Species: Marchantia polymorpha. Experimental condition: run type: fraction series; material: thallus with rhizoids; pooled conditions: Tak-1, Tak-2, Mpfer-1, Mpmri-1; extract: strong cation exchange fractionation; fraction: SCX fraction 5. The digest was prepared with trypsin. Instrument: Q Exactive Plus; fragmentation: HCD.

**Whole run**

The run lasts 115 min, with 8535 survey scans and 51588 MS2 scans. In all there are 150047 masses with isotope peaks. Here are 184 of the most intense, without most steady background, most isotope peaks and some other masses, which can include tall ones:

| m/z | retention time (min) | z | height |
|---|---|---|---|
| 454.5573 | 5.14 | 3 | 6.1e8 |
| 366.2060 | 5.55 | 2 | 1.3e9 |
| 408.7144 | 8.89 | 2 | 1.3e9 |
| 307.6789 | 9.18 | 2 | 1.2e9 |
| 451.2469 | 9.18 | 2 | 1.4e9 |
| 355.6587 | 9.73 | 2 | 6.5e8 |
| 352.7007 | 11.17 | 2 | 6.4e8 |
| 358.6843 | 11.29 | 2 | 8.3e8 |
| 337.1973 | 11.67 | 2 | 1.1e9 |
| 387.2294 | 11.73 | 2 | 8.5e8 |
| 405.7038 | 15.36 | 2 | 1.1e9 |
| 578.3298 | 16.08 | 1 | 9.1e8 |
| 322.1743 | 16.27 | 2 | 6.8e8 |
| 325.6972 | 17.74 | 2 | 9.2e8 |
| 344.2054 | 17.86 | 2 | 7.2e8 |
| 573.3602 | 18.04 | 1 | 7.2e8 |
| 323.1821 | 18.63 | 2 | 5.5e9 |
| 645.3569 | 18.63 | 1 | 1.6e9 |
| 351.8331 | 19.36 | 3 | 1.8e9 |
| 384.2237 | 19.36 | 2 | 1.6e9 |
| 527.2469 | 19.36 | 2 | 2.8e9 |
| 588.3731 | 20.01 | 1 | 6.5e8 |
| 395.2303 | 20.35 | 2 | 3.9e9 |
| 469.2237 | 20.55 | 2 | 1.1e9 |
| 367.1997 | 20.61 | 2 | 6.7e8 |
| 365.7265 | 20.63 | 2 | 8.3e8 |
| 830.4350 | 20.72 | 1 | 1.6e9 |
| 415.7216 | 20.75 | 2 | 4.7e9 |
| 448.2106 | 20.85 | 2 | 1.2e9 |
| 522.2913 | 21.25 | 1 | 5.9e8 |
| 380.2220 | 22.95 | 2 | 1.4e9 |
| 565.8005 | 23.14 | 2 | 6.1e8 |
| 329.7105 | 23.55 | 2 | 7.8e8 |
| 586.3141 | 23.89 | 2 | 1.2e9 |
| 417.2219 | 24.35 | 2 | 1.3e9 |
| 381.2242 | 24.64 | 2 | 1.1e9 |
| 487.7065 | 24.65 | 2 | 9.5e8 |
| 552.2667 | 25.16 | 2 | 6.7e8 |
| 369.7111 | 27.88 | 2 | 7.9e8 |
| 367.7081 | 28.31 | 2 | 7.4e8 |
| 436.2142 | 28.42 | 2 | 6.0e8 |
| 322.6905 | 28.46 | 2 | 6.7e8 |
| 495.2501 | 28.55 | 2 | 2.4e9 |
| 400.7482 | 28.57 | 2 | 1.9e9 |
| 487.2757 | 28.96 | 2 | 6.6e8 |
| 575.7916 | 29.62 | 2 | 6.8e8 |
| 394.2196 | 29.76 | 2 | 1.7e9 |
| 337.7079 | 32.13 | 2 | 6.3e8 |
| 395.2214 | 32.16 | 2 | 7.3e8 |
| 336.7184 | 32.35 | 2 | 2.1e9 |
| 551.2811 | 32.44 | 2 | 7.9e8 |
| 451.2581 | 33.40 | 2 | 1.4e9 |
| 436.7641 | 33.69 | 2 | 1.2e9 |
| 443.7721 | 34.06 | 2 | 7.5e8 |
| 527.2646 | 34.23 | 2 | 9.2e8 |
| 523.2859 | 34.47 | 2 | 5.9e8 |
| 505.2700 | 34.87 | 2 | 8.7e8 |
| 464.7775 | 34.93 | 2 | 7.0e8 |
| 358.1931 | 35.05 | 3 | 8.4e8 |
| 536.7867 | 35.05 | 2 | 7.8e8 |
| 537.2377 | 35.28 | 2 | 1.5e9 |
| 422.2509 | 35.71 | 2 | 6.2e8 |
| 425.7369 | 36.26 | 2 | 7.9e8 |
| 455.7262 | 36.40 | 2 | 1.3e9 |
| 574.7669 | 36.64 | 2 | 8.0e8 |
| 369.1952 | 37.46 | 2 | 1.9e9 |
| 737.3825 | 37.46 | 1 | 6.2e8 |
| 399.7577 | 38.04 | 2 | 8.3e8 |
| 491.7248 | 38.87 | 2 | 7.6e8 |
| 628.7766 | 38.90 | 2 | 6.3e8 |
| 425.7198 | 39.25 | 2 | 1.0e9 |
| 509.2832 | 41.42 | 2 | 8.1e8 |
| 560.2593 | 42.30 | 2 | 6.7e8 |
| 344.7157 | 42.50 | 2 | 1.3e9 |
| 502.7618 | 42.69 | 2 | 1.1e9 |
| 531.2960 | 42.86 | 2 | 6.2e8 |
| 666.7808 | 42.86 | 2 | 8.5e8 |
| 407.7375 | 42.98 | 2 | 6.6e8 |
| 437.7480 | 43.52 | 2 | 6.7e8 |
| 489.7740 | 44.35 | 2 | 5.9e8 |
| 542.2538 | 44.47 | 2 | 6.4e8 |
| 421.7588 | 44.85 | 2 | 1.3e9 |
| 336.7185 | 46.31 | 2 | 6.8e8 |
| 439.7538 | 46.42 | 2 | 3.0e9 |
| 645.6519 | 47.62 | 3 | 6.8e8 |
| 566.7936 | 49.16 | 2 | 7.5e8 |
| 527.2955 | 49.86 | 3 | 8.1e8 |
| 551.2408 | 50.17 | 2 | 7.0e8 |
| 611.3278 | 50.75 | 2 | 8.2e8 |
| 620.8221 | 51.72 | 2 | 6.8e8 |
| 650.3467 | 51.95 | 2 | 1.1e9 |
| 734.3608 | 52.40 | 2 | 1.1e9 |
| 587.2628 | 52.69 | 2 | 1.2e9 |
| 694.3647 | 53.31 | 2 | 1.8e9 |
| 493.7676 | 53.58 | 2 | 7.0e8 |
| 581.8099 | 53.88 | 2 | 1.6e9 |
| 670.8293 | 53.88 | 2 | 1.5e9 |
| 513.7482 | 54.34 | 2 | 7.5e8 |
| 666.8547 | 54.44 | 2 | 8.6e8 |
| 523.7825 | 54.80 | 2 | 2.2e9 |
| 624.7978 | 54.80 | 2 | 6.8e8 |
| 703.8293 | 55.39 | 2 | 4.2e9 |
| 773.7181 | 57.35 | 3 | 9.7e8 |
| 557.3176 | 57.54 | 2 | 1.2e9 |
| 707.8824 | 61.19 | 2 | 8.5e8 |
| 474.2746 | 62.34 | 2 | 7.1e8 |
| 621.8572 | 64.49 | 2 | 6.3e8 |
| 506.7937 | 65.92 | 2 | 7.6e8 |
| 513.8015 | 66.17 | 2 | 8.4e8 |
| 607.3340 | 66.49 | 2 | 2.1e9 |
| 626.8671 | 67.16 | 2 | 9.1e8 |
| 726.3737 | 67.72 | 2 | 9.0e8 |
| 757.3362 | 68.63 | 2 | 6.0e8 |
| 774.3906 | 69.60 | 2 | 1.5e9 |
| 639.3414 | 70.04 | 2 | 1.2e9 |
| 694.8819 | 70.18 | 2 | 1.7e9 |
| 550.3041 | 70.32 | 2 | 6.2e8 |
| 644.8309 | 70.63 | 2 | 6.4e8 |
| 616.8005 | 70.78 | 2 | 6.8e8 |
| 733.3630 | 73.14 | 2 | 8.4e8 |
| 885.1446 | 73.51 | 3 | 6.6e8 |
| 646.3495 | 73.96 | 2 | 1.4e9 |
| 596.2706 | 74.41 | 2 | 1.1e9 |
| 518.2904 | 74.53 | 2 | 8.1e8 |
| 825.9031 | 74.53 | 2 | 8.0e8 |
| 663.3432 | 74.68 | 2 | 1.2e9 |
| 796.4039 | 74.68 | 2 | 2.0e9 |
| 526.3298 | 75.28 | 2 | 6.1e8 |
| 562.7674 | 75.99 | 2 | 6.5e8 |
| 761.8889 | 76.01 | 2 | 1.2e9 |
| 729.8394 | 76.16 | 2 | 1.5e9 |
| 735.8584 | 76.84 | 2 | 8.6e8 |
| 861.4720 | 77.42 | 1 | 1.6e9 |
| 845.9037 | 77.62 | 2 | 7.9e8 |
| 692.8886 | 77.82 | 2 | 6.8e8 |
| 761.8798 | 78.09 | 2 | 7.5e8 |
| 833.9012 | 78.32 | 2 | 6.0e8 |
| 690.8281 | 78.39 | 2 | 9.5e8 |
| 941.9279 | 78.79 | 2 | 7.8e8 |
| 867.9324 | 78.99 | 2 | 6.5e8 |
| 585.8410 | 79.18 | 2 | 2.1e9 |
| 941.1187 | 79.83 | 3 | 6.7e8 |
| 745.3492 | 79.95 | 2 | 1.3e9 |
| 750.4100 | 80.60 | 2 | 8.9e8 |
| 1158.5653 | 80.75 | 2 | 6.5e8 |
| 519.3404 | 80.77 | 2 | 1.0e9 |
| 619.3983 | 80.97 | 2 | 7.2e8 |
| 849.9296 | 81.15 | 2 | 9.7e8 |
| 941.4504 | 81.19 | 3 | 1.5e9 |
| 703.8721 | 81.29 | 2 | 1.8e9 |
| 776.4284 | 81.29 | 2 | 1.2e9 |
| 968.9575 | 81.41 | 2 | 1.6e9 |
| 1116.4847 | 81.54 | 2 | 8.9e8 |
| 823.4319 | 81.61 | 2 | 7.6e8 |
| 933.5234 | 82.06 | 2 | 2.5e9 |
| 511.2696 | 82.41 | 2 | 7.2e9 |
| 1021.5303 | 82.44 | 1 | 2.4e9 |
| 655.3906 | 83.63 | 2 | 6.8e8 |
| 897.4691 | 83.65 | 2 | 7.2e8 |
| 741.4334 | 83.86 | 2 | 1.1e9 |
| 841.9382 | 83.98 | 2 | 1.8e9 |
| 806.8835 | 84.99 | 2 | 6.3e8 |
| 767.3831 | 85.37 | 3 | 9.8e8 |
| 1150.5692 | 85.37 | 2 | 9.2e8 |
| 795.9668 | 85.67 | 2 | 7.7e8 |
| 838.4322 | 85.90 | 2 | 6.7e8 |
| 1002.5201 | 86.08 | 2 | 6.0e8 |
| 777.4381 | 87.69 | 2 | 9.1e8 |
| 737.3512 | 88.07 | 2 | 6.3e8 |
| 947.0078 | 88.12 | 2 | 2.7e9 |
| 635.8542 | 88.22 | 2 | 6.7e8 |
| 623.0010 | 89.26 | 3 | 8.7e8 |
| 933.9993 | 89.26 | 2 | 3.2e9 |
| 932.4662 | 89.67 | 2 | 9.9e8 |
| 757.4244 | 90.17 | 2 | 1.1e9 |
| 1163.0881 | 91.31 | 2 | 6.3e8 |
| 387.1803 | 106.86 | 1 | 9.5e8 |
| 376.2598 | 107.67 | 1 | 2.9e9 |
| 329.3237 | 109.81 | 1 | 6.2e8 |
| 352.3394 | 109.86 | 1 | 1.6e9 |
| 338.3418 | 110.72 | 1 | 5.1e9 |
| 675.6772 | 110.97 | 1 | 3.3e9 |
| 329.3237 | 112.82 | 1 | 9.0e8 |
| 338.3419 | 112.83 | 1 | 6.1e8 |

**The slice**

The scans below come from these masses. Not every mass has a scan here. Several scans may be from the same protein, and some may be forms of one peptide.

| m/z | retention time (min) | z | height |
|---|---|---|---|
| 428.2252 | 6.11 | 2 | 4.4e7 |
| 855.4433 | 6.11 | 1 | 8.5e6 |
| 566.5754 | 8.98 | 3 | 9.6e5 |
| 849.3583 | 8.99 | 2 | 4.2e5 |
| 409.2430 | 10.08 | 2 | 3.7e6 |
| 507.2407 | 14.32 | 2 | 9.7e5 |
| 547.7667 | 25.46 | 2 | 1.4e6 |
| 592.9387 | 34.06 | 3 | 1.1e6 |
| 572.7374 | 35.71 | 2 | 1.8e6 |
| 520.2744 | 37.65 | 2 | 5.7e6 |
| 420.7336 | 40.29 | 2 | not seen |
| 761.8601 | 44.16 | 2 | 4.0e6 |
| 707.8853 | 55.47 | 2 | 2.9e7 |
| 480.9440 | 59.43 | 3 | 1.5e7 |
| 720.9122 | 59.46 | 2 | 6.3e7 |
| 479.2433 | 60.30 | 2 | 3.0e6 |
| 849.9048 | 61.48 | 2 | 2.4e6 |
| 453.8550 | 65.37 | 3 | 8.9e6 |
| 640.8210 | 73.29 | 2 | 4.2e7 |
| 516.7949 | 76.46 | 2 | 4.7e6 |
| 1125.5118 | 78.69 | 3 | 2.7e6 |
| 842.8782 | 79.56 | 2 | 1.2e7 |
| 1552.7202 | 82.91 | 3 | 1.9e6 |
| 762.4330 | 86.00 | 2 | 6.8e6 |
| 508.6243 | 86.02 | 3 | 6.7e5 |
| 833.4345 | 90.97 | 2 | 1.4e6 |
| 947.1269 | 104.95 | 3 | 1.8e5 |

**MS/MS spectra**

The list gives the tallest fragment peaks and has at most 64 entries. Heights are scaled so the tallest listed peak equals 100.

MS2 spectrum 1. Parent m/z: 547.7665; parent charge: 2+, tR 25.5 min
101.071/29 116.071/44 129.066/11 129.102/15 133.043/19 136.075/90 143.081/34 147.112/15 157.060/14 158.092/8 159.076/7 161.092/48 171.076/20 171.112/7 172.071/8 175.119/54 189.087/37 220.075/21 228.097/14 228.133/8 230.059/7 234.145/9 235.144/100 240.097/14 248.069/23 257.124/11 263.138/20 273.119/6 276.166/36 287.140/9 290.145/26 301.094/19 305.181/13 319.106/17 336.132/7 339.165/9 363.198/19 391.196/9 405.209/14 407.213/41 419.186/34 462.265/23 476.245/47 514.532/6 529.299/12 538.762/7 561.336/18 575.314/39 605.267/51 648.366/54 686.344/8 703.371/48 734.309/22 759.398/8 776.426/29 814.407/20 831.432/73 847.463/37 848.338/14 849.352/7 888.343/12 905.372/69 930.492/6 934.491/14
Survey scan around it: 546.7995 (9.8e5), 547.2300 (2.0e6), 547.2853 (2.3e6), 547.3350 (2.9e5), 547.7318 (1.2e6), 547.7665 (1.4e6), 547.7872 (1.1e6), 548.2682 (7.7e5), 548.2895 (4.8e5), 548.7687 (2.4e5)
Sequences that fit:
1. C[+57.0215]SAQSVVSTR (very high, 99%)
Peak labels: 101.07: immonium Q | 133.04: a1 | 158.09: y1-NH3 | 175.12: y1 | 220.08: a2 | 230.06: b2-H2O | 248.07: b2 | 276.17: y2 | 301.09: b3-H2O | 319.11: b3 | 363.20: y3 | 462.27: y4 | 538.76: parent-H2O++ | 561.34: y5 | 648.37: y6 | 759.40: y7-NH3 | 776.43: y7 | 847.46: y8 | 934.49: y9
Probably co-isolated: YVQQVAETR [z=2] - 263.14: b2 | 391.20: b3 | 405.21: y3 | 476.25: y4 | 575.31: y5 | 703.37: y6 | 831.43: y7 | 930.49: y8

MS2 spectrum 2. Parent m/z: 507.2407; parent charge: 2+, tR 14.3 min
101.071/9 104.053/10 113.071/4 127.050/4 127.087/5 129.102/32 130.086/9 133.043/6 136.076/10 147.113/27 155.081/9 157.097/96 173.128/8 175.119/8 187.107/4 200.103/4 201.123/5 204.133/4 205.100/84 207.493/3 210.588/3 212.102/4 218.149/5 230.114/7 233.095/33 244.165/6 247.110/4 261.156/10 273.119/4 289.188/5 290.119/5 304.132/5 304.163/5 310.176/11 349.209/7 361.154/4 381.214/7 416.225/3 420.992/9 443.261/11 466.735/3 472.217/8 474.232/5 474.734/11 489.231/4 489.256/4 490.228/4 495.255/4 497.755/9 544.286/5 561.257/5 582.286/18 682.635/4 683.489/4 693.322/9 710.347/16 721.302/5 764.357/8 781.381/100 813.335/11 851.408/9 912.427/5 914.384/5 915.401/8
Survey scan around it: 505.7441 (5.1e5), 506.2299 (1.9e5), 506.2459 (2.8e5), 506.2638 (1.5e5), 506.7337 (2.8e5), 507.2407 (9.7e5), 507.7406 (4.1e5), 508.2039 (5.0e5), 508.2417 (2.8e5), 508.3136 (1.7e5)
Sequences that fit:
1. TMAQSNAYK (very high, 99%)
Peak labels: 101.07: immonium Q | 104.05: immonium M | 129.10: y1-H2O | 130.09: y1-NH3 | 136.08: immonium Y | 147.11: y1 | 200.10: internal-AQ | 205.10: a2 | 233.10: b2 | 273.12: internal-SNA | 304.13: b3 | 310.18: y2 | 381.21: y3 | 495.26: y4 | 582.29: y5 | 693.32: y6-NH3 | 710.35: y6 | 764.36: y7-NH3 | 781.38: y7 | 912.43: y8

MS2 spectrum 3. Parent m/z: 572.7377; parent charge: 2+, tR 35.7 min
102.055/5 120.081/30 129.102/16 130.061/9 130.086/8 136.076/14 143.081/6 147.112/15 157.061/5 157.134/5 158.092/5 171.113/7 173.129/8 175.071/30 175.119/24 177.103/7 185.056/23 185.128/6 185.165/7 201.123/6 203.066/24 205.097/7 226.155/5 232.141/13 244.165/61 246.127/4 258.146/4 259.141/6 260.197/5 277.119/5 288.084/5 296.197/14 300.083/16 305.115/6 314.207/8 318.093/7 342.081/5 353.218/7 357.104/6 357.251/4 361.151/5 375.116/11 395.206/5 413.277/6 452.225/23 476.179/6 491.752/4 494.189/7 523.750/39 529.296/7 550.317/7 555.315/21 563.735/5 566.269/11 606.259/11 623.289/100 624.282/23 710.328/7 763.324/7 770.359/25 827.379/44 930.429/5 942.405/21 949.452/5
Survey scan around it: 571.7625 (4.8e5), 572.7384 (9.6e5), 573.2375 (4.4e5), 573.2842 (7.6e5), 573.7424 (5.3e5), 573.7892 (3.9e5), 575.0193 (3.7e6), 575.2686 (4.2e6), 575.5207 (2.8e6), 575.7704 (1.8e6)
Sequences that fit:
1. DSN[+0.9840]GFGNGYGR (very high, 99%)
Peak labels: 120.08: immonium F | 136.08: immonium Y | 158.09: y1-NH3 | 175.07: a2 | 175.12: y1 | 177.10: internal-GF-CO | 185.06: b2-H2O | 203.07: b2 | 205.10: internal-GF | 232.14: y2 | 300.08: b3-H2O | 318.09: b3 | 357.10: b4-H2O | 375.12: b4 | 395.21: y3 | 452.23: y4 | 563.74: parent-H2O++ | 566.27: y5 | 606.26: y6-NH3 | 623.29: y6 | 770.36: y7 | 827.38: y8 | 942.41: y9

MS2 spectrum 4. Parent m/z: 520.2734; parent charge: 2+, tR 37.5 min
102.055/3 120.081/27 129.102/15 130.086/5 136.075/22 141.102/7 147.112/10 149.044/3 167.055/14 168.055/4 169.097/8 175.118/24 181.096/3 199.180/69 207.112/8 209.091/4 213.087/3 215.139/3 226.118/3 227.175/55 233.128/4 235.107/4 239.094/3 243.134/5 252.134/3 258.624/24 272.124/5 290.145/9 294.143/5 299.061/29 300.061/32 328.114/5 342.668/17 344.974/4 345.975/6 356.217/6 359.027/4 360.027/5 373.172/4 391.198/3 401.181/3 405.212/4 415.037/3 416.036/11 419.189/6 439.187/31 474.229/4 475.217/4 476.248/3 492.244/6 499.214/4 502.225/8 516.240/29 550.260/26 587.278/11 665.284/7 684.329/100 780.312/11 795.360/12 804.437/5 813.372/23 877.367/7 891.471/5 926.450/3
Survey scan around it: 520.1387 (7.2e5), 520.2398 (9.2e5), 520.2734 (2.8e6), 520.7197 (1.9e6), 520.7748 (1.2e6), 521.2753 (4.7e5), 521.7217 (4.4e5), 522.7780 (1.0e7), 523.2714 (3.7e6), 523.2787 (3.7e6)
Sequences that fit:
1. LLEPAPEDR (very high, 99%)
Peak labels: 102.06: immonium E | 141.10: internal-PA-CO | 169.10: internal-PA | 175.12: y1 | 199.18: a2 | 215.14: internal-LE-CO | 227.18: b2 | 243.13: internal-LE | 258.62: y4++ | 290.15: y2 | 294.14: y5++ | 342.67: y6++ | 356.22: b3 | 401.18: y3-H2O | 419.19: y3 | 499.21: y4-NH3 | 516.24: y4 | 587.28: y5 | 684.33: y6 | 795.36: y7-H2O | 813.37: y7 | 926.45: y8

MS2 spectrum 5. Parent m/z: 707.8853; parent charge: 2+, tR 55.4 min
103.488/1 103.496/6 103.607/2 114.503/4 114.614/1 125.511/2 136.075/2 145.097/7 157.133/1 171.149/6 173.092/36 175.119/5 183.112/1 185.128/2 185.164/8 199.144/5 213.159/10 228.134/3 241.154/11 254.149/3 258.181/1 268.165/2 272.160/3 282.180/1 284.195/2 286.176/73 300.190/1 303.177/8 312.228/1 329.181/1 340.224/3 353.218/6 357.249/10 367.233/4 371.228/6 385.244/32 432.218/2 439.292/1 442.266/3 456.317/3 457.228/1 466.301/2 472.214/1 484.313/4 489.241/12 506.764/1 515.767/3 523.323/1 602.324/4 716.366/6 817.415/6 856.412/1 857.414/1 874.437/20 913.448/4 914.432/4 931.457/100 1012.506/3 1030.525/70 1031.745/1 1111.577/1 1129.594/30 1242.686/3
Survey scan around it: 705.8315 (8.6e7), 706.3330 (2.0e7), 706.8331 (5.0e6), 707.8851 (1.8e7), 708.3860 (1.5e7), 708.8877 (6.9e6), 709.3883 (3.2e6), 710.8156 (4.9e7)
Sequences that fit:
1. TAIVVGGTNIGEQR (very high, 99%)
Peak labels: 145.10: a2 | 157.13: internal-AI-CO | 171.15: internal-VV-CO | 173.09: b2 | 175.12: y1 | 185.13: internal-AI | 185.16: internal-IV-CO | 199.14: internal-VV | 213.16: internal-IV | 228.13: internal-NI | 258.18: a3 | 268.17: b3-H2O | 284.20: internal-AIV | 286.18: b3 | 303.18: y2 | 312.23: internal-IVV | 329.18: internal-TNI | 357.25: a4 | 367.23: b4-H2O | 385.24: b4 | 432.22: y3 | 456.32: a5 | 457.23: y9-H2O++ | 466.30: b5-H2O | 472.21: y4-NH3 | 484.31: b5 | 489.24: y4 | 506.76: y10-H2O++ | 515.77: y10++ | 523.32: b6-H2O | 602.32: y5 | 716.37: y6 | 817.42: y7 | 857.41: y8-NH3 | 874.44: y8 | 913.45: y9-H2O | 914.43: y9-NH3 | 931.46: y9 | 1012.51: y10-H2O | 1030.53: y10 | 1111.58: y11-H2O | 1129.59: y11 | 1242.69: y12

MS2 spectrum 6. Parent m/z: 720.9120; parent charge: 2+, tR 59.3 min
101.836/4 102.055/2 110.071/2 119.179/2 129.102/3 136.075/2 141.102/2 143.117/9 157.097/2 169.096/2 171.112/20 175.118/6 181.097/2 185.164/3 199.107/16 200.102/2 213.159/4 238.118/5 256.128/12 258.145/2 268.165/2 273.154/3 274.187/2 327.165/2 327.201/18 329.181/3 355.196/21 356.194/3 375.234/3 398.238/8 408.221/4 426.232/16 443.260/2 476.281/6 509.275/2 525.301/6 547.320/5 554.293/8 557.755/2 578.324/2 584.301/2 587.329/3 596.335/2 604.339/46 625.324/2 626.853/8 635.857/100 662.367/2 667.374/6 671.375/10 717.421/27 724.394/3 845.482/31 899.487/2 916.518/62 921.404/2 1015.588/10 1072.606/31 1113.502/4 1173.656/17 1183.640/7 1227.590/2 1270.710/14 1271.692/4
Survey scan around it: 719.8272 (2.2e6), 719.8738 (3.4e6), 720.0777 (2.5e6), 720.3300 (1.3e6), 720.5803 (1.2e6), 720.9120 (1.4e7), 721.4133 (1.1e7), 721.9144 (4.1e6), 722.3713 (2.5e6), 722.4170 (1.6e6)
Sequences that fit:
1. VAPTGVAQIGATTVR (very high, 99%)
Peak labels: 129.10: internal-GV-CO | 141.10: internal-AP-CO | 143.12: a2 | 157.10: internal-GV | 169.10: internal-AP | 171.11: b2 | 175.12: y1 | 181.10: internal-PT-H2O | 199.11: internal-PT | 200.10: internal-AQ | 238.12: internal-PTG-H2O | 256.13: internal-PTG | 258.15: internal-TGV | 268.17: b3 | 274.19: y2 | 327.17: internal-APTG | 329.18: internal-TGVA | 355.20: internal-PTGV | 356.19: internal-GVAQ | 375.23: y3 | 398.24: a5 | 408.22: b5-H2O | 426.23: b5 | 476.28: y4 | 525.30: b6 | 547.32: y5 | 554.29: internal-PTGVAQ | 578.32: b7-H2O | 587.33: y12++ | 596.34: b7 | 604.34: y6 | 626.85: y13-H2O++ | 635.86: y13++ | 662.37: y14-H2O++ | 671.38: y14++ | 717.42: y7 | 724.39: b8 | 845.48: y8 | 899.49: y9-NH3 | 916.52: y9 | 1015.59: y10 | 1072.61: y11 | 1173.66: y12 | 1270.71: y13

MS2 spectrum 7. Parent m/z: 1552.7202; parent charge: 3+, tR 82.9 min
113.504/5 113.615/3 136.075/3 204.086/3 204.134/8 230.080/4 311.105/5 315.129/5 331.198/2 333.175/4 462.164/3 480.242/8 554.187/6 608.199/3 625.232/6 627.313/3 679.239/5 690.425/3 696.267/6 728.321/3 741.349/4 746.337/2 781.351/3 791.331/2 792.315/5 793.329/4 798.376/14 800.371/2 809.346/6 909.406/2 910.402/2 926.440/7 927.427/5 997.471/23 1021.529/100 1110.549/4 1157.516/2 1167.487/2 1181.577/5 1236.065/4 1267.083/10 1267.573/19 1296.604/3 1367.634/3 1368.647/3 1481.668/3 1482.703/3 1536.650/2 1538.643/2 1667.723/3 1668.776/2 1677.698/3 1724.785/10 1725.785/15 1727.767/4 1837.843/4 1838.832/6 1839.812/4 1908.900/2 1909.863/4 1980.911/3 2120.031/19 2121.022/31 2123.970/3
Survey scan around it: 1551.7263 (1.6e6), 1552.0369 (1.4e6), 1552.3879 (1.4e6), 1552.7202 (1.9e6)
Sequences that fit: none found

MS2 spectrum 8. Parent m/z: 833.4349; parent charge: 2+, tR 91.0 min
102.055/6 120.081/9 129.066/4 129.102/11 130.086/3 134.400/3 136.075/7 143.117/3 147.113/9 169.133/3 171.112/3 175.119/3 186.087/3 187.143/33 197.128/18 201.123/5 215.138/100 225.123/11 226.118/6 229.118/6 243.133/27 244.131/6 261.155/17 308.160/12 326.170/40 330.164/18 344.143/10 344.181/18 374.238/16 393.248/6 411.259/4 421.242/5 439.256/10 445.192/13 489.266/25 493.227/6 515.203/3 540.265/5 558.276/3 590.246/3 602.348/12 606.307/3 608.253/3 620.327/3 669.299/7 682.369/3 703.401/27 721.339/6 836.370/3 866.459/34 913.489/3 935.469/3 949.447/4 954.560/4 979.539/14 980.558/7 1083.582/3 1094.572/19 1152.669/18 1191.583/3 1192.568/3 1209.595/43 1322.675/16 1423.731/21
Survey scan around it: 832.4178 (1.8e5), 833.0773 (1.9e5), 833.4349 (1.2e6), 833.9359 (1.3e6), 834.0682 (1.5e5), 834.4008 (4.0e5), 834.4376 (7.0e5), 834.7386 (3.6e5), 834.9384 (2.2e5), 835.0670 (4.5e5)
Sequences that fit:
1. EITLDDLYTLDLNK (very high, 99%)
Peak labels: 102.06: a1 | 129.10: y1-H2O | 130.09: y1-NH3 | 136.08: immonium Y | 147.11: y1 | 201.12: internal-LD-CO | 215.14: a2 | 225.12: b2-H2O | 229.12: internal-LD | 243.13: b2 | 244.13: y2-NH3 | 261.16: y2 | 326.17: b3-H2O | 330.16: internal-TLD | 344.14: internal-LDD | 344.18: b3 | 374.24: y3 | 439.26: b4-H2O | 445.19: internal-TLDD | 489.27: y4 | 493.23: internal-DLYT | 602.35: y5 | 703.40: y6 | 866.46: y7 | 979.54: y8 | 1094.57: y9 | 1191.58: y10-H2O | 1192.57: y10-NH3 | 1209.60: y10 | 1322.68: y11 | 1423.73: y12

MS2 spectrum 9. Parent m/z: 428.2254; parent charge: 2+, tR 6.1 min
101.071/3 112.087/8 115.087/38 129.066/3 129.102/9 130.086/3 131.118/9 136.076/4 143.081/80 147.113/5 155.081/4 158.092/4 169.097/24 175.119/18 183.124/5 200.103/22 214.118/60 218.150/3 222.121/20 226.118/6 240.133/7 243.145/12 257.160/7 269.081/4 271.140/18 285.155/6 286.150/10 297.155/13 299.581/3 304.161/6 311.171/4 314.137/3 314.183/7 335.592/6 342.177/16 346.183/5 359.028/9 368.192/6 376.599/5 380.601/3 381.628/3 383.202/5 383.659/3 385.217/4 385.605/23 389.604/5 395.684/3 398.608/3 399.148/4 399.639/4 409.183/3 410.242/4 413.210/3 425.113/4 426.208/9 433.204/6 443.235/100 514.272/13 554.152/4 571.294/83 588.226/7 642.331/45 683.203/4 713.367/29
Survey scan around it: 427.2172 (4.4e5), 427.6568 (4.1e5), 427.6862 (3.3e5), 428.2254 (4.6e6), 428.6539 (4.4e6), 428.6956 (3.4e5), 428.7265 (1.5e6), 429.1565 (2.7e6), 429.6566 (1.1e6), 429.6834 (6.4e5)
Sequences that fit:
1. AAAAGAPGGGR (very high, 99%)
Peak labels: 101.07: internal-AG-CO | 112.09: immonium R-NH3 | 115.09: a2 | 129.07: internal-AG | 143.08: b2 | 155.08: internal-PG | 158.09: y1-NH3 | 169.10: internal-AP | 175.12: y1 | 200.10: internal-AAG | 214.12: b3 | 222.12: y5++ | 226.12: internal-GAP | 257.16: a4 | 271.14: internal-AAAG | 285.16: b4 | 286.15: y7++ | 297.16: internal-AGAP | 314.18: a5 | 342.18: b5 | 346.18: y4 | 385.22: a6 | 413.21: b6 | 426.21: y5-NH3 | 443.24: y5 | 514.27: y6 | 571.29: y7 | 642.33: y8 | 713.37: y9

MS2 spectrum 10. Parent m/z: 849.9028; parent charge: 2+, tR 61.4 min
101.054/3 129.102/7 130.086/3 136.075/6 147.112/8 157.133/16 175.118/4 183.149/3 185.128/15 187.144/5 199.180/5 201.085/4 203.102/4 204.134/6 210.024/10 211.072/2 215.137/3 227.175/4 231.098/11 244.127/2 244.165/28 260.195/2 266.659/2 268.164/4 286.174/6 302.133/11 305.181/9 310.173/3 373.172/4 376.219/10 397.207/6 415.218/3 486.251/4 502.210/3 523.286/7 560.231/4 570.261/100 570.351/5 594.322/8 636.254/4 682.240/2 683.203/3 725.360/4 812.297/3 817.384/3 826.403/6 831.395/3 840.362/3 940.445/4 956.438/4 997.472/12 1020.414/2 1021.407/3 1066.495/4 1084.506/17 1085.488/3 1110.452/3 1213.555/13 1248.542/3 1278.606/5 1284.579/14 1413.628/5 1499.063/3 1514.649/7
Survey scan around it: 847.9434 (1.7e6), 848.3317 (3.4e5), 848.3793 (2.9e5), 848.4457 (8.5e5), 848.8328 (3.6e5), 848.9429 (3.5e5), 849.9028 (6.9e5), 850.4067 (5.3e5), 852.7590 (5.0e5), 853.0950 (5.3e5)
Sequences that fit:
1. AITEAESGNTMAFATGK (very high, 99%)
Peak labels: 129.10: y1-H2O | 130.09: y1-NH3 | 147.11: y1 | 157.13: a2 | 185.13: b2 | 187.14: internal-IT-CO | 201.09: internal-EA | 203.10: internal-TE-CO | 204.13: y2 | 215.14: internal-IT | 231.10: internal-TE | 268.16: b3-H2O | 286.17: b3 | 302.13: internal-TEA | 305.18: y3 | 376.22: y4 | 397.21: b4-H2O | 415.22: b4 | 486.25: b5 | 523.29: y5 | 594.32: y6 | 725.36: y7 | 826.40: y8 | 940.45: y9 | 956.44: b10-H2O | 997.47: y10 | 1066.50: y11-H2O | 1084.51: y11 | 1213.56: y12 | 1284.58: y13 | 1413.63: y14 | 1514.65: y15

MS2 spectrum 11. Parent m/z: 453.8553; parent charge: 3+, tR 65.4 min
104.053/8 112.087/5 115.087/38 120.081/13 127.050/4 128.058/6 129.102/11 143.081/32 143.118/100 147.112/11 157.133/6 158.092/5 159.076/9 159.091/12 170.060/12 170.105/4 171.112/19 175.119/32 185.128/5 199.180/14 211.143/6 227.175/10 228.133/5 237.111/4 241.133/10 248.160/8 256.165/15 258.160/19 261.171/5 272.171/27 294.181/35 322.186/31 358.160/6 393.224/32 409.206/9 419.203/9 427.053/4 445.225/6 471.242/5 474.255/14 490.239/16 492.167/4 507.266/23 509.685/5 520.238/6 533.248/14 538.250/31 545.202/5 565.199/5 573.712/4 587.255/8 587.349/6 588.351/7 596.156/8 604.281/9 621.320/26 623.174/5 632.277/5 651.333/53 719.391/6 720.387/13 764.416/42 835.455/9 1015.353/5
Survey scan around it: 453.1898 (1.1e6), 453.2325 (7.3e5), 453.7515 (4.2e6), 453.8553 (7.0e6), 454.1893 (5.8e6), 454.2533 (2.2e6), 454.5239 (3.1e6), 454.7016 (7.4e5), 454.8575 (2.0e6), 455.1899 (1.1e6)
Sequences that fit: unknown
Part of the spectrum fits: AALLEDFK [z=2] - 143.08: b2 | 147.11: y1 | 256.17: b3 | 294.18: y2 | 409.21: y3 | 538.25: y4 | 651.33: y5 | 764.42: y6 | 835.46: y7

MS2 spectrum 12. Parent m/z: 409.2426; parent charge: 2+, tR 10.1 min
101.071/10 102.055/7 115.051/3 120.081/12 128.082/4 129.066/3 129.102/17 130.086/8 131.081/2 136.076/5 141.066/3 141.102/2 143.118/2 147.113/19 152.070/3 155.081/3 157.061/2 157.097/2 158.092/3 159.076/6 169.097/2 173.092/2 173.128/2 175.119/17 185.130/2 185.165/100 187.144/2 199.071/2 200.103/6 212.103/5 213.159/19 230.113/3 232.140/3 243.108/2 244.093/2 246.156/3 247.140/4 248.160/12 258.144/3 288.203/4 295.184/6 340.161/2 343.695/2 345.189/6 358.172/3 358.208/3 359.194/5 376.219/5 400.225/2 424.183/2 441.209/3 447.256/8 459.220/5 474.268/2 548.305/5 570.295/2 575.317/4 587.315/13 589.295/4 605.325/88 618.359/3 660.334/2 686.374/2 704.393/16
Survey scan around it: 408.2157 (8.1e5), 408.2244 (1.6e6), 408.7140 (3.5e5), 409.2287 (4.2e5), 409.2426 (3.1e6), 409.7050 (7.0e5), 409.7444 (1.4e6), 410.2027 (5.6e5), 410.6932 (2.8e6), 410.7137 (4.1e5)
Sequences that fit:
1. LVGTAQTK (very high, 99%)
Peak labels: 101.07: immonium Q | 129.10: y1-H2O | 130.09: y1-NH3 | 131.08: internal-GT-CO | 141.07: internal-GT-H2O | 147.11: y1 | 155.08: internal-TA-H2O | 157.10: internal-VG | 159.08: internal-GT | 173.09: internal-TA | 185.17: a2 | 200.10: internal-AQ | 212.10: internal-QT-H2O | 213.16: b2 | 230.11: internal-QT | 248.16: y2 | 258.14: internal-VGT | 343.70: y7-H2O++ | 358.17: internal-GTAQ | 358.21: y3-H2O | 359.19: y3-NH3 | 376.22: y3 | 447.26: y4 | 548.31: y5 | 587.32: y6-H2O | 605.33: y6 | 704.39: y7

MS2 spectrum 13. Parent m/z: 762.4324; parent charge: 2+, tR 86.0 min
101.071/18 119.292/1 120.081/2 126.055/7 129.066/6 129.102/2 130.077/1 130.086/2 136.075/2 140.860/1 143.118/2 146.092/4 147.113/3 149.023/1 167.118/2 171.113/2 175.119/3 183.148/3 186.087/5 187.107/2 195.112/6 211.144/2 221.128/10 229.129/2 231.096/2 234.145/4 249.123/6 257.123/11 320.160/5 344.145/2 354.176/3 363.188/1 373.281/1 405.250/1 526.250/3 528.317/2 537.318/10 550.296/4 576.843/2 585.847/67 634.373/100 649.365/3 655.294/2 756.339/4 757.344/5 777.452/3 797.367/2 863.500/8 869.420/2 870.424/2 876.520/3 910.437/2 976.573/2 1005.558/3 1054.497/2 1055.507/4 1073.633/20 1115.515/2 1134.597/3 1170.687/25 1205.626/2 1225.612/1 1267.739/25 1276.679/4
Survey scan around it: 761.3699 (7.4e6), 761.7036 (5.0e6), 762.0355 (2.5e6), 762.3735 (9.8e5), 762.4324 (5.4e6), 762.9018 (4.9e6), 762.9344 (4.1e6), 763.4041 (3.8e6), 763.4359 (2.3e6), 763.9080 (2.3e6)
Sequences that fit:
1. AGQPPPLTIVFVER (very high, 99%)
Peak labels: 101.07: a2 | 120.08: immonium F | 129.07: b2 | 167.12: internal-PP-CO | 175.12: y1 | 183.15: internal-PL-CO | 186.09: internal-GQ | 195.11: internal-PP | 211.14: internal-PL | 229.13: a3 | 257.12: b3 | 354.18: b4 | 405.25: internal-PPPL | 528.32: y9-H2O++ | 537.32: y9++ | 550.30: y4 | 576.84: y10-H2O++ | 585.85: y10++ | 634.37: y11++ | 649.37: y5 | 863.50: y7 | 976.57: y8 | 1073.63: y9 | 1170.69: y10 | 1267.74: y11
Probably co-isolated: TFAAEEVSSMVLIK [z=2] - 147.11: y1 | 249.12: b2 | 320.16: b3 | 373.28: y3 | 777.45: y7 | 876.52: y8 | 1005.56: y9 | 1134.60: y10 | 1276.68: y12

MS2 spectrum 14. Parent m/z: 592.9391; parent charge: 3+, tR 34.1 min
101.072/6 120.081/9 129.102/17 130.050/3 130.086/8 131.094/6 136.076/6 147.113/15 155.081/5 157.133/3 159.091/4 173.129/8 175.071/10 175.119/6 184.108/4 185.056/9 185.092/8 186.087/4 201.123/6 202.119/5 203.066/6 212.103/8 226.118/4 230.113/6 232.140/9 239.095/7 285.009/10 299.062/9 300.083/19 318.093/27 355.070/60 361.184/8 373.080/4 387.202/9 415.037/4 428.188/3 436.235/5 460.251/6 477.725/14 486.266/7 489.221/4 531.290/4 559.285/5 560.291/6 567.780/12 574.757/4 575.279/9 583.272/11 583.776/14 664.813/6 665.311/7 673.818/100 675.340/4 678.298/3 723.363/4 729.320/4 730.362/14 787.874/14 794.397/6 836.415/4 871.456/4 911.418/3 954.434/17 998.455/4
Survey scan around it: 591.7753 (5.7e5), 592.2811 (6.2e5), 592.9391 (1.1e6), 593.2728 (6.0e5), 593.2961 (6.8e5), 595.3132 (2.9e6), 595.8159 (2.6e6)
Sequences that fit:
1. DSDLPDRESSGSAVEGR (very high, 99%)
Peak labels: 175.07: a2 | 175.12: y1 | 185.06: b2-H2O | 203.07: b2 | 232.14: y2 | 300.08: b3-H2O | 318.09: b3 | 361.18: y3 | 460.25: y4 | 531.29: y5 | 567.78: y11++ | 664.81: y13-H2O++ | 665.31: y13-NH3++ | 673.82: y13++ | 675.34: y7 | 730.36: y14++ | 787.87: y15++

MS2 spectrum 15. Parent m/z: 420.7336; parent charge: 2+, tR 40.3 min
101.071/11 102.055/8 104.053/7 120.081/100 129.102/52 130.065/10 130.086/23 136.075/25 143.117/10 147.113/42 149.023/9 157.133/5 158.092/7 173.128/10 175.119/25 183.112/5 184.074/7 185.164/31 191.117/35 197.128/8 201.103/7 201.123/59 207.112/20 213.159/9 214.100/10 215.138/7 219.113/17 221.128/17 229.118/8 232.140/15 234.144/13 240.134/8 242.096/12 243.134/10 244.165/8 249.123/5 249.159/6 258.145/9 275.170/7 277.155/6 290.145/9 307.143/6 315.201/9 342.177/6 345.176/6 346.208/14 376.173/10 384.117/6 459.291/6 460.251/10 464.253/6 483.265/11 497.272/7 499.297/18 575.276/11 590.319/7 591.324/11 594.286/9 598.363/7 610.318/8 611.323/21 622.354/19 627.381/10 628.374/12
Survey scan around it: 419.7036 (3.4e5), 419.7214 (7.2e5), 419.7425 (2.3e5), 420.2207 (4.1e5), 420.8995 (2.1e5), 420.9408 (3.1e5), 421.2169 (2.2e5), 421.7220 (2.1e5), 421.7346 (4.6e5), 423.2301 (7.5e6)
Sequences that fit:
1. AFYIAQK (high, 90%)
Peak labels: 101.07: immonium Q | 120.08: immonium F | 129.10: y1-H2O | 130.09: y1-NH3 | 136.08: immonium Y | 147.11: y1 | 191.12: a2 | 201.10: b2-H2O | 219.11: b2 | 258.15: y2-NH3 | 275.17: y2 | 346.21: y3 | 459.29: y4 | 622.35: y5

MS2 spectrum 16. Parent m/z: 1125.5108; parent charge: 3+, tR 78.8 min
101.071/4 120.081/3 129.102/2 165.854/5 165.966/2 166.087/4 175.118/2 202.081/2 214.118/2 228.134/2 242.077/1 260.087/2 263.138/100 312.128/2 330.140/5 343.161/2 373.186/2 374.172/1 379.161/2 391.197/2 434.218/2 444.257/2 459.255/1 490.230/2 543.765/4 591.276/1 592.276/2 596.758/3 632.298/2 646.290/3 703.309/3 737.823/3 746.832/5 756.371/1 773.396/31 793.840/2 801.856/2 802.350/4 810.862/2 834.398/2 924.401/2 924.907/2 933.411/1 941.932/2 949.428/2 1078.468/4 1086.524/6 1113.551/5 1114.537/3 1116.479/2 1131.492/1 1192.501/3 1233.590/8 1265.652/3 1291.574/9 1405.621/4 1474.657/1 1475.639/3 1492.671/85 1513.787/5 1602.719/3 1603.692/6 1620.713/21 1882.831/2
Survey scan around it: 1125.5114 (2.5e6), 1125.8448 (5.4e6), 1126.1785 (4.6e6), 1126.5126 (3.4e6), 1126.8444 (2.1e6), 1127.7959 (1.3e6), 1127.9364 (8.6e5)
Sequences that fit: no peptide assigned

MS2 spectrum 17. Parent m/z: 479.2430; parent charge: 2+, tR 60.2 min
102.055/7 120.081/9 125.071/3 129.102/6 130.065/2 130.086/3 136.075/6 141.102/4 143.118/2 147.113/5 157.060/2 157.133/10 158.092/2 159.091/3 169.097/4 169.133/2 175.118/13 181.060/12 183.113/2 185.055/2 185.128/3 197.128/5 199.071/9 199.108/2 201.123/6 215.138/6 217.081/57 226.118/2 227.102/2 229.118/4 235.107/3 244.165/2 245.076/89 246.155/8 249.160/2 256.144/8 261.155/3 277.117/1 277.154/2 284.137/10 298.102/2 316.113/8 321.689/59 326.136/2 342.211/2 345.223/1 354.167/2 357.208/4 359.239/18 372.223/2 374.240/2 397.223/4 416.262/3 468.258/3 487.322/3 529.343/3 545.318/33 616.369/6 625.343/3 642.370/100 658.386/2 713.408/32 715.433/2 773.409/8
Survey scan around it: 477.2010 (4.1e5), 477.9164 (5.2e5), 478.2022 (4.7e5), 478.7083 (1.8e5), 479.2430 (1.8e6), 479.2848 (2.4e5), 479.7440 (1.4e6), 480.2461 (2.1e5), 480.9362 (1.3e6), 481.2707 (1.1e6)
Sequences that fit:
1. DEAPWLAR (very high, 99%)
Peak labels: 102.06: immonium E | 141.10: internal-AP-CO | 157.13: internal-LA-CO | 158.09: y1-NH3 | 159.09: immonium W | 169.10: internal-AP | 175.12: y1 | 185.13: internal-LA | 217.08: a2 | 245.08: b2 | 246.16: y2 | 256.14: internal-PW-CO | 284.14: internal-PW | 298.10: b3-H2O | 316.11: b3 | 321.69: y5++ | 342.21: y3-NH3 | 357.21: y6++ | 359.24: y3 | 397.22: internal-PWL | 468.26: internal-APWL | 545.32: y4 | 625.34: y5-NH3 | 642.37: y5 | 713.41: y6

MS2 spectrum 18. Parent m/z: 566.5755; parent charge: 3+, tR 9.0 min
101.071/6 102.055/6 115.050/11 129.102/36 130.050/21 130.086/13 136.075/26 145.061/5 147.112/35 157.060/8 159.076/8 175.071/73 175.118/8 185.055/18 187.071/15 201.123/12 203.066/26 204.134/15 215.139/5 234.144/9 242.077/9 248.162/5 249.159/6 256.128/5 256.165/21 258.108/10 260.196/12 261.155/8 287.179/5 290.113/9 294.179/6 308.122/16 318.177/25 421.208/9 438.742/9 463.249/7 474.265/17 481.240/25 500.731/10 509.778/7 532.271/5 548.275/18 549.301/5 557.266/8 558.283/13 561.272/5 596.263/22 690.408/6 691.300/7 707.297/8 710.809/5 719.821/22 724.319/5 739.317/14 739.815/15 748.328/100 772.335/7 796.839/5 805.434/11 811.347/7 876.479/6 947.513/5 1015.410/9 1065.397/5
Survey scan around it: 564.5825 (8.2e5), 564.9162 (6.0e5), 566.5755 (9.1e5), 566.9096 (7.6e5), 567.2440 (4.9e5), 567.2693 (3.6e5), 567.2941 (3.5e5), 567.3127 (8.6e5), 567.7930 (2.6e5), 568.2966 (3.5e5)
Sequences that fit:
1. DSGGGRENGGSQDYGGGK (very high, 99%)
Peak labels: 101.07: immonium Q | 102.06: immonium E | 115.05: internal-GG | 129.10: y1-H2O | 130.09: y1-NH3 | 136.08: immonium Y | 145.06: internal-SG | 147.11: y1 | 175.07: a2 | 185.06: b2-H2O | 203.07: b2 | 204.13: y2 | 242.08: b3-H2O | 261.16: y3 | 318.18: y4 | 481.24: y5 | 596.26: y6 | 691.30: y14++ | 707.30: y7-NH3 | 710.81: y15-H2O++ | 719.82: y15++ | 724.32: y7 | 739.32: y16-H2O++ | 739.82: y16-NH3++ | 748.33: y16++ | 811.35: y8

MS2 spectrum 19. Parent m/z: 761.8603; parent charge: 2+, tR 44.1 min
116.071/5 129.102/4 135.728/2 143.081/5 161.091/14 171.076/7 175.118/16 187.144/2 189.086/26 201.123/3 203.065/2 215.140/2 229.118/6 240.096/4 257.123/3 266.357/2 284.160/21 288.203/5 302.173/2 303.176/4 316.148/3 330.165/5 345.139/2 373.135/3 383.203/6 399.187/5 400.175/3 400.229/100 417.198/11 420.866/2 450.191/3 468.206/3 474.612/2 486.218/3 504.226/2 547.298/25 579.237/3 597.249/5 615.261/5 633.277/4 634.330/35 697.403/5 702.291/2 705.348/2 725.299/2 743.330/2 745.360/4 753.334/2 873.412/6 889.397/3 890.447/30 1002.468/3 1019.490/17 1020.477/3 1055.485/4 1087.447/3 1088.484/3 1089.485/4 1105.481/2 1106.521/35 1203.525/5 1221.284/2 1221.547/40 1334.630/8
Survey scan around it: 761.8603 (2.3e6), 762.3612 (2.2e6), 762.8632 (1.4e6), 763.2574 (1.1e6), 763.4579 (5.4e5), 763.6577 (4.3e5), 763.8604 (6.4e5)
Sequences that fit:
1. STLDSEQQSFPQR (very high, 99%)
Peak labels: 161.09: a2 | 171.08: b2-H2O | 175.12: y1 | 187.14: internal-TL-CO | 189.09: b2 | 201.12: internal-LD-CO | 203.07: internal-DS | 215.14: internal-TL | 229.12: internal-LD | 257.12: internal-QQ | 284.16: b3-H2O | 302.17: b3 | 303.18: y2 | 316.15: internal-LDS | 330.17: internal-TLD | 345.14: internal-SEQ | 383.20: y3-NH3 | 399.19: b4-H2O | 400.23: y3 | 417.20: b4 | 486.22: b5-H2O | 504.23: b5 | 547.30: y4 | 615.26: b6-H2O | 633.28: b6 | 634.33: y5 | 745.36: y6-NH3 | 873.41: y7-NH3 | 890.45: y7 | 1002.47: y8-NH3 | 1019.49: y8 | 1089.49: y9-NH3 | 1105.48: b10-H2O | 1106.52: y9 | 1203.53: b11-NH3 | 1221.55: y10 | 1334.63: y11

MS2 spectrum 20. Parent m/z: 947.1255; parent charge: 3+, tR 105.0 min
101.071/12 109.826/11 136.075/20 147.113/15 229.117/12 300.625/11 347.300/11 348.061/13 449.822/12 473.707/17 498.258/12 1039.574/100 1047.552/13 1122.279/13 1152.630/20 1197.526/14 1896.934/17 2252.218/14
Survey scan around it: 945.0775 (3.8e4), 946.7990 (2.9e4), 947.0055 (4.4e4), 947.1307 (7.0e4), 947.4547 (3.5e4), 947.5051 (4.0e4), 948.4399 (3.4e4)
Sequences that fit: none found

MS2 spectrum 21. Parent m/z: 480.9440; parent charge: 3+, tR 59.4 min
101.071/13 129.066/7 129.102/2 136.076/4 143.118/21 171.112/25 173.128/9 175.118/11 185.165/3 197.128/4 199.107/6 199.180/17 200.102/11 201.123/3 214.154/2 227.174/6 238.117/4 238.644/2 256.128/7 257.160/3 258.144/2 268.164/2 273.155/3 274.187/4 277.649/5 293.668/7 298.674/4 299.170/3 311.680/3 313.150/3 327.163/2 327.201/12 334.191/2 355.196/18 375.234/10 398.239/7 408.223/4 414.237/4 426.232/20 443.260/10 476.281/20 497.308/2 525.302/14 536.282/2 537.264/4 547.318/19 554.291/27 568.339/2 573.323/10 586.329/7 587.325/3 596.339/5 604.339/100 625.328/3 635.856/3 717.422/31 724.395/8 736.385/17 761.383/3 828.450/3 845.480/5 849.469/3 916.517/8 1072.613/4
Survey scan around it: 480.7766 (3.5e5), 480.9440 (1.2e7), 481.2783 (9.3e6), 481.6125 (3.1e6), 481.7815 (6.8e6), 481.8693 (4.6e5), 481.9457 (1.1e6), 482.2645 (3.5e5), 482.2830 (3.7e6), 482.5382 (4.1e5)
Same neutral mass as scan 6, at another charge and at about the same time. Shared peaks include scan 6's y5, y6, y7, y8, y9, y11, y12++ and y13++.
Sequences that fit:
1. VAPTGVAQIGATTVR (very high, 99%)
Peak labels: 101.07: immonium Q | 129.07: internal-GA | 143.12: a2 | 171.11: b2 | 173.13: internal-TV-CO | 175.12: y1 | 199.11: internal-PT | 200.10: internal-AQ | 201.12: internal-TV | 238.12: internal-PTG-H2O | 238.64: y4++ | 256.13: internal-PTG | 257.16: y2-NH3 | 258.14: internal-TGV | 268.16: b3 | 274.19: y2 | 293.67: y6-H2O++ | 299.17: internal-VAQ | 327.16: internal-APTG | 355.20: internal-PTGV | 375.23: y3 | 398.24: a5 | 408.22: b5-H2O | 414.24: y8-H2O++ | 426.23: b5 | 476.28: y4 | 497.31: a6 | 525.30: b6 | 547.32: y5 | 554.29: internal-PTGVAQ | 568.34: a7 | 586.33: y6-H2O | 587.33: y12++ | 596.34: b7 | 604.34: y6 | 635.86: y13++ | 717.42: y7 | 724.40: b8 | 828.45: y8-NH3 | 845.48: y8 | 916.52: y9 | 1072.61: y11

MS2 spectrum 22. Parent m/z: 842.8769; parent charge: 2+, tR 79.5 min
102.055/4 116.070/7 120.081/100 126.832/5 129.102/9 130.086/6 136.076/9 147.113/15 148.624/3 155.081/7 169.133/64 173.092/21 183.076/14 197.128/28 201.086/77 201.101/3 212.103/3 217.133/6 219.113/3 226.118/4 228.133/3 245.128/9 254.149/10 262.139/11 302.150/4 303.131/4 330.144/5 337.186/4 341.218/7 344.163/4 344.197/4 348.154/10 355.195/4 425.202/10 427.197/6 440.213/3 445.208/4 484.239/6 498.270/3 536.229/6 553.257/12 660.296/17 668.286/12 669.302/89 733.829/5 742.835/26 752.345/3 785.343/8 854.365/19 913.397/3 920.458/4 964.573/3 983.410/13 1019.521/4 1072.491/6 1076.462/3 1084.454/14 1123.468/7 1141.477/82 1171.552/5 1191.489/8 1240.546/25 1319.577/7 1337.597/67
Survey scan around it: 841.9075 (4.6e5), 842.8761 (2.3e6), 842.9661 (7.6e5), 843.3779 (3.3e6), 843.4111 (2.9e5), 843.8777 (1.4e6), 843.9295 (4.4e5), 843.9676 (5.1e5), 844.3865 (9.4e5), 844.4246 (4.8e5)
Sequences that fit:
1. EAFPVGTEWDQYDK (very high, 99%)
Peak labels: 102.06: a1 | 120.08: immonium F | 129.10: y1-H2O | 130.09: y1-NH3 | 136.08: immonium Y | 147.11: y1 | 169.13: internal-PV-CO | 173.09: a2 | 183.08: b2-H2O | 197.13: internal-PV | 201.09: b2 | 217.13: internal-FP-CO | 219.11: internal-AF | 245.13: internal-FP | 254.15: internal-PVG | 262.14: y2 | 330.14: b3-H2O | 344.20: internal-FPV | 348.15: b3 | 355.20: internal-PVGT | 425.20: y3 | 427.20: b4-H2O | 445.21: b4 | 484.24: internal-PVGTE | 536.23: y4-NH3 | 553.26: y4 | 660.30: y11-H2O++ | 668.29: y5 | 669.30: y11++ | 733.83: y12-H2O++ | 742.84: y12++ | 854.37: y6 | 983.41: y7 | 1084.45: y8 | 1123.47: y9-H2O | 1141.48: y9 | 1240.55: y10 | 1319.58: y11-H2O | 1337.60: y11

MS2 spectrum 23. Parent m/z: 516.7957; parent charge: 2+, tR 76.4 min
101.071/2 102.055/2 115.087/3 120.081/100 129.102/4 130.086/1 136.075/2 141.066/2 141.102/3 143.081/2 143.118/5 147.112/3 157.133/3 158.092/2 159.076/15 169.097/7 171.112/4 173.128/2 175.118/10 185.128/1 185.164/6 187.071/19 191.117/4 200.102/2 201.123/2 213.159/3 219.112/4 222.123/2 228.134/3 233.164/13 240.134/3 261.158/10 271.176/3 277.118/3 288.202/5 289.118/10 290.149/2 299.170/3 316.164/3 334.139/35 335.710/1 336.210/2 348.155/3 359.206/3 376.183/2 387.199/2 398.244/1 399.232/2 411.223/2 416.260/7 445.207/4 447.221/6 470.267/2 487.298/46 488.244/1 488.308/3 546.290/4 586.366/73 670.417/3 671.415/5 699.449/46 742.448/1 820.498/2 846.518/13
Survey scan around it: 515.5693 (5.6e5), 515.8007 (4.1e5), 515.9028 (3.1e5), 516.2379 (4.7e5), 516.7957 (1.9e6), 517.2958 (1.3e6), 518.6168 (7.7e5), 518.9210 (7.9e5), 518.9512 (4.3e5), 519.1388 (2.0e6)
Sequences that fit:
1. DAFLVAQIR (very high, 99%)
Peak labels: 101.07: immonium Q | 120.08: immonium F | 143.12: internal-VA-CO | 158.09: y1-NH3 | 159.08: a2 | 171.11: internal-VA | 175.12: y1 | 185.16: internal-LV-CO | 187.07: b2 | 191.12: internal-AF-CO | 200.10: internal-AQ | 213.16: internal-LV | 219.11: internal-AF | 233.16: internal-FL-CO | 261.16: internal-FL | 271.18: y2-NH3 | 288.20: y2 | 299.17: internal-VAQ | 334.14: b3 | 399.23: y3-NH3 | 416.26: y3 | 447.22: b4 | 470.27: y4-NH3 | 487.30: y4 | 546.29: b5 | 586.37: y5 | 699.45: y6 | 846.52: y7

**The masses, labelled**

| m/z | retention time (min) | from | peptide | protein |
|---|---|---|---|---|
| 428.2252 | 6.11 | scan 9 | AAAAGAPGGGR | RNA helicase (A0A176VQ24) |
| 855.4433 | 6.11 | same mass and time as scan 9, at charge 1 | AAAAGAPGGGR | RNA helicase (A0A176VQ24) |
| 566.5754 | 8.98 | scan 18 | DSGGGRENGGSQDYGGGK | RNA helicase (A0A176VQ24) |
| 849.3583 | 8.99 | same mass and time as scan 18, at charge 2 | DSGGGRENGGSQDYGGGK | RNA helicase (A0A176VQ24) |
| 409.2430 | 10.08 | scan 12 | LVGTAQTK | Gamma-glutamylcyclotransferase family protein (A0A176VKF1) |
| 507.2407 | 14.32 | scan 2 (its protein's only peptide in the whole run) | TMAQSNAYK | chitinase (A0A176WQV8) (rests on one peptide) |
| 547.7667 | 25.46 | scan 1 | C[+57.0215]SAQSVVSTR | Gamma-glutamylcyclotransferase family protein (A0A176VKF1) |
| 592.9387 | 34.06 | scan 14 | DSDLPDRESSGSAVEGR | cyclin-dependent kinase (A0A176WKA8) |
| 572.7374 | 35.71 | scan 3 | DSN[+0.9840]GFGNGYGR | RNA helicase (A0A176VQ24) |
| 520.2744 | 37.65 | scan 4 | LLEPAPEDR | non-specific serine/threonine protein kinase (A0A176VIZ3) |
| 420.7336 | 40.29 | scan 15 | AFYIAQK | non-specific serine/threonine protein kinase (A0A176VIZ3) |
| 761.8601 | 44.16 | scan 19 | STLDSEQQSFPQR | Diacylglycerol kinase (A0AAF6AV93) |
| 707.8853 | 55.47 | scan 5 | TAIVVGGTNIGEQR | RNA helicase (A0A176VQ24) |
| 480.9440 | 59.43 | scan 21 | VAPTGVAQIGATTVR | RNA helicase (A0A176VQ24) |
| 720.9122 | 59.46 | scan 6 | VAPTGVAQIGATTVR | RNA helicase (A0A176VQ24) |
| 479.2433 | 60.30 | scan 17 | DEAPWLAR | Diacylglycerol kinase (A0AAF6AV93) |
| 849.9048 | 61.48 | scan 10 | AITEAESGNTMAFATGK | RNA helicase (A0A176VQ24) |
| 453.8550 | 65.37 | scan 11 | no label | - |
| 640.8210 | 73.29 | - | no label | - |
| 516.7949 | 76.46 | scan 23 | DAFLVAQIR | RNA helicase (A0A176VQ24) |
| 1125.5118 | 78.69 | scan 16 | no label | - |
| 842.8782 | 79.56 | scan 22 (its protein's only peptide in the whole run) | EAFPVGTEWDQYDK | Uncharacterized protein (A0AAF6BBN8) (rests on one peptide) |
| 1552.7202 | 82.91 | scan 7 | no label | - |
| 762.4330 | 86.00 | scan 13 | AGQPPPLTIVFVER | RNA helicase (A0A176VQ24) |
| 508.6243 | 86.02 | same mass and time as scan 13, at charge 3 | AGQPPPLTIVFVER | RNA helicase (A0A176VQ24) |
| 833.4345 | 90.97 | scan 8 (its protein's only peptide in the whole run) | EITLDDLYTLDLNK | DUF4110 domain-containing protein (A0AAF6ASZ0) (rests on one peptide) |
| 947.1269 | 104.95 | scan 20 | no label | - |

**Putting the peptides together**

- Scans 1 and 12: 2 peptides of Gamma-glutamylcyclotransferase family protein (AXG93_4905s1250, A0A176VKF1). These scans cover residues 18-27 and 93-100 of its 279 residues.
- Scans 3, 5, 6, 9, 10, 13, 18, 21 and 23: 8 peptides of RNA helicase (AXG93_2035s1410, A0A176VQ24). These scans cover residues 10-38, 53-63, 312-325, 456-469, 568-576, 578-594 and 612-626 of its 654 residues.
- Scans 4 and 15: 2 peptides of non-specific serine/threonine protein kinase (AXG93_2338s1210, A0A176VIZ3). These scans cover residues 179-185 and 334-342 of its 584 residues.
- Scans 17 and 19: 2 peptides of Diacylglycerol kinase (Mp_1g28540, A0AAF6AV93). These scans cover residues 171-183 and 482-489 of its 667 residues.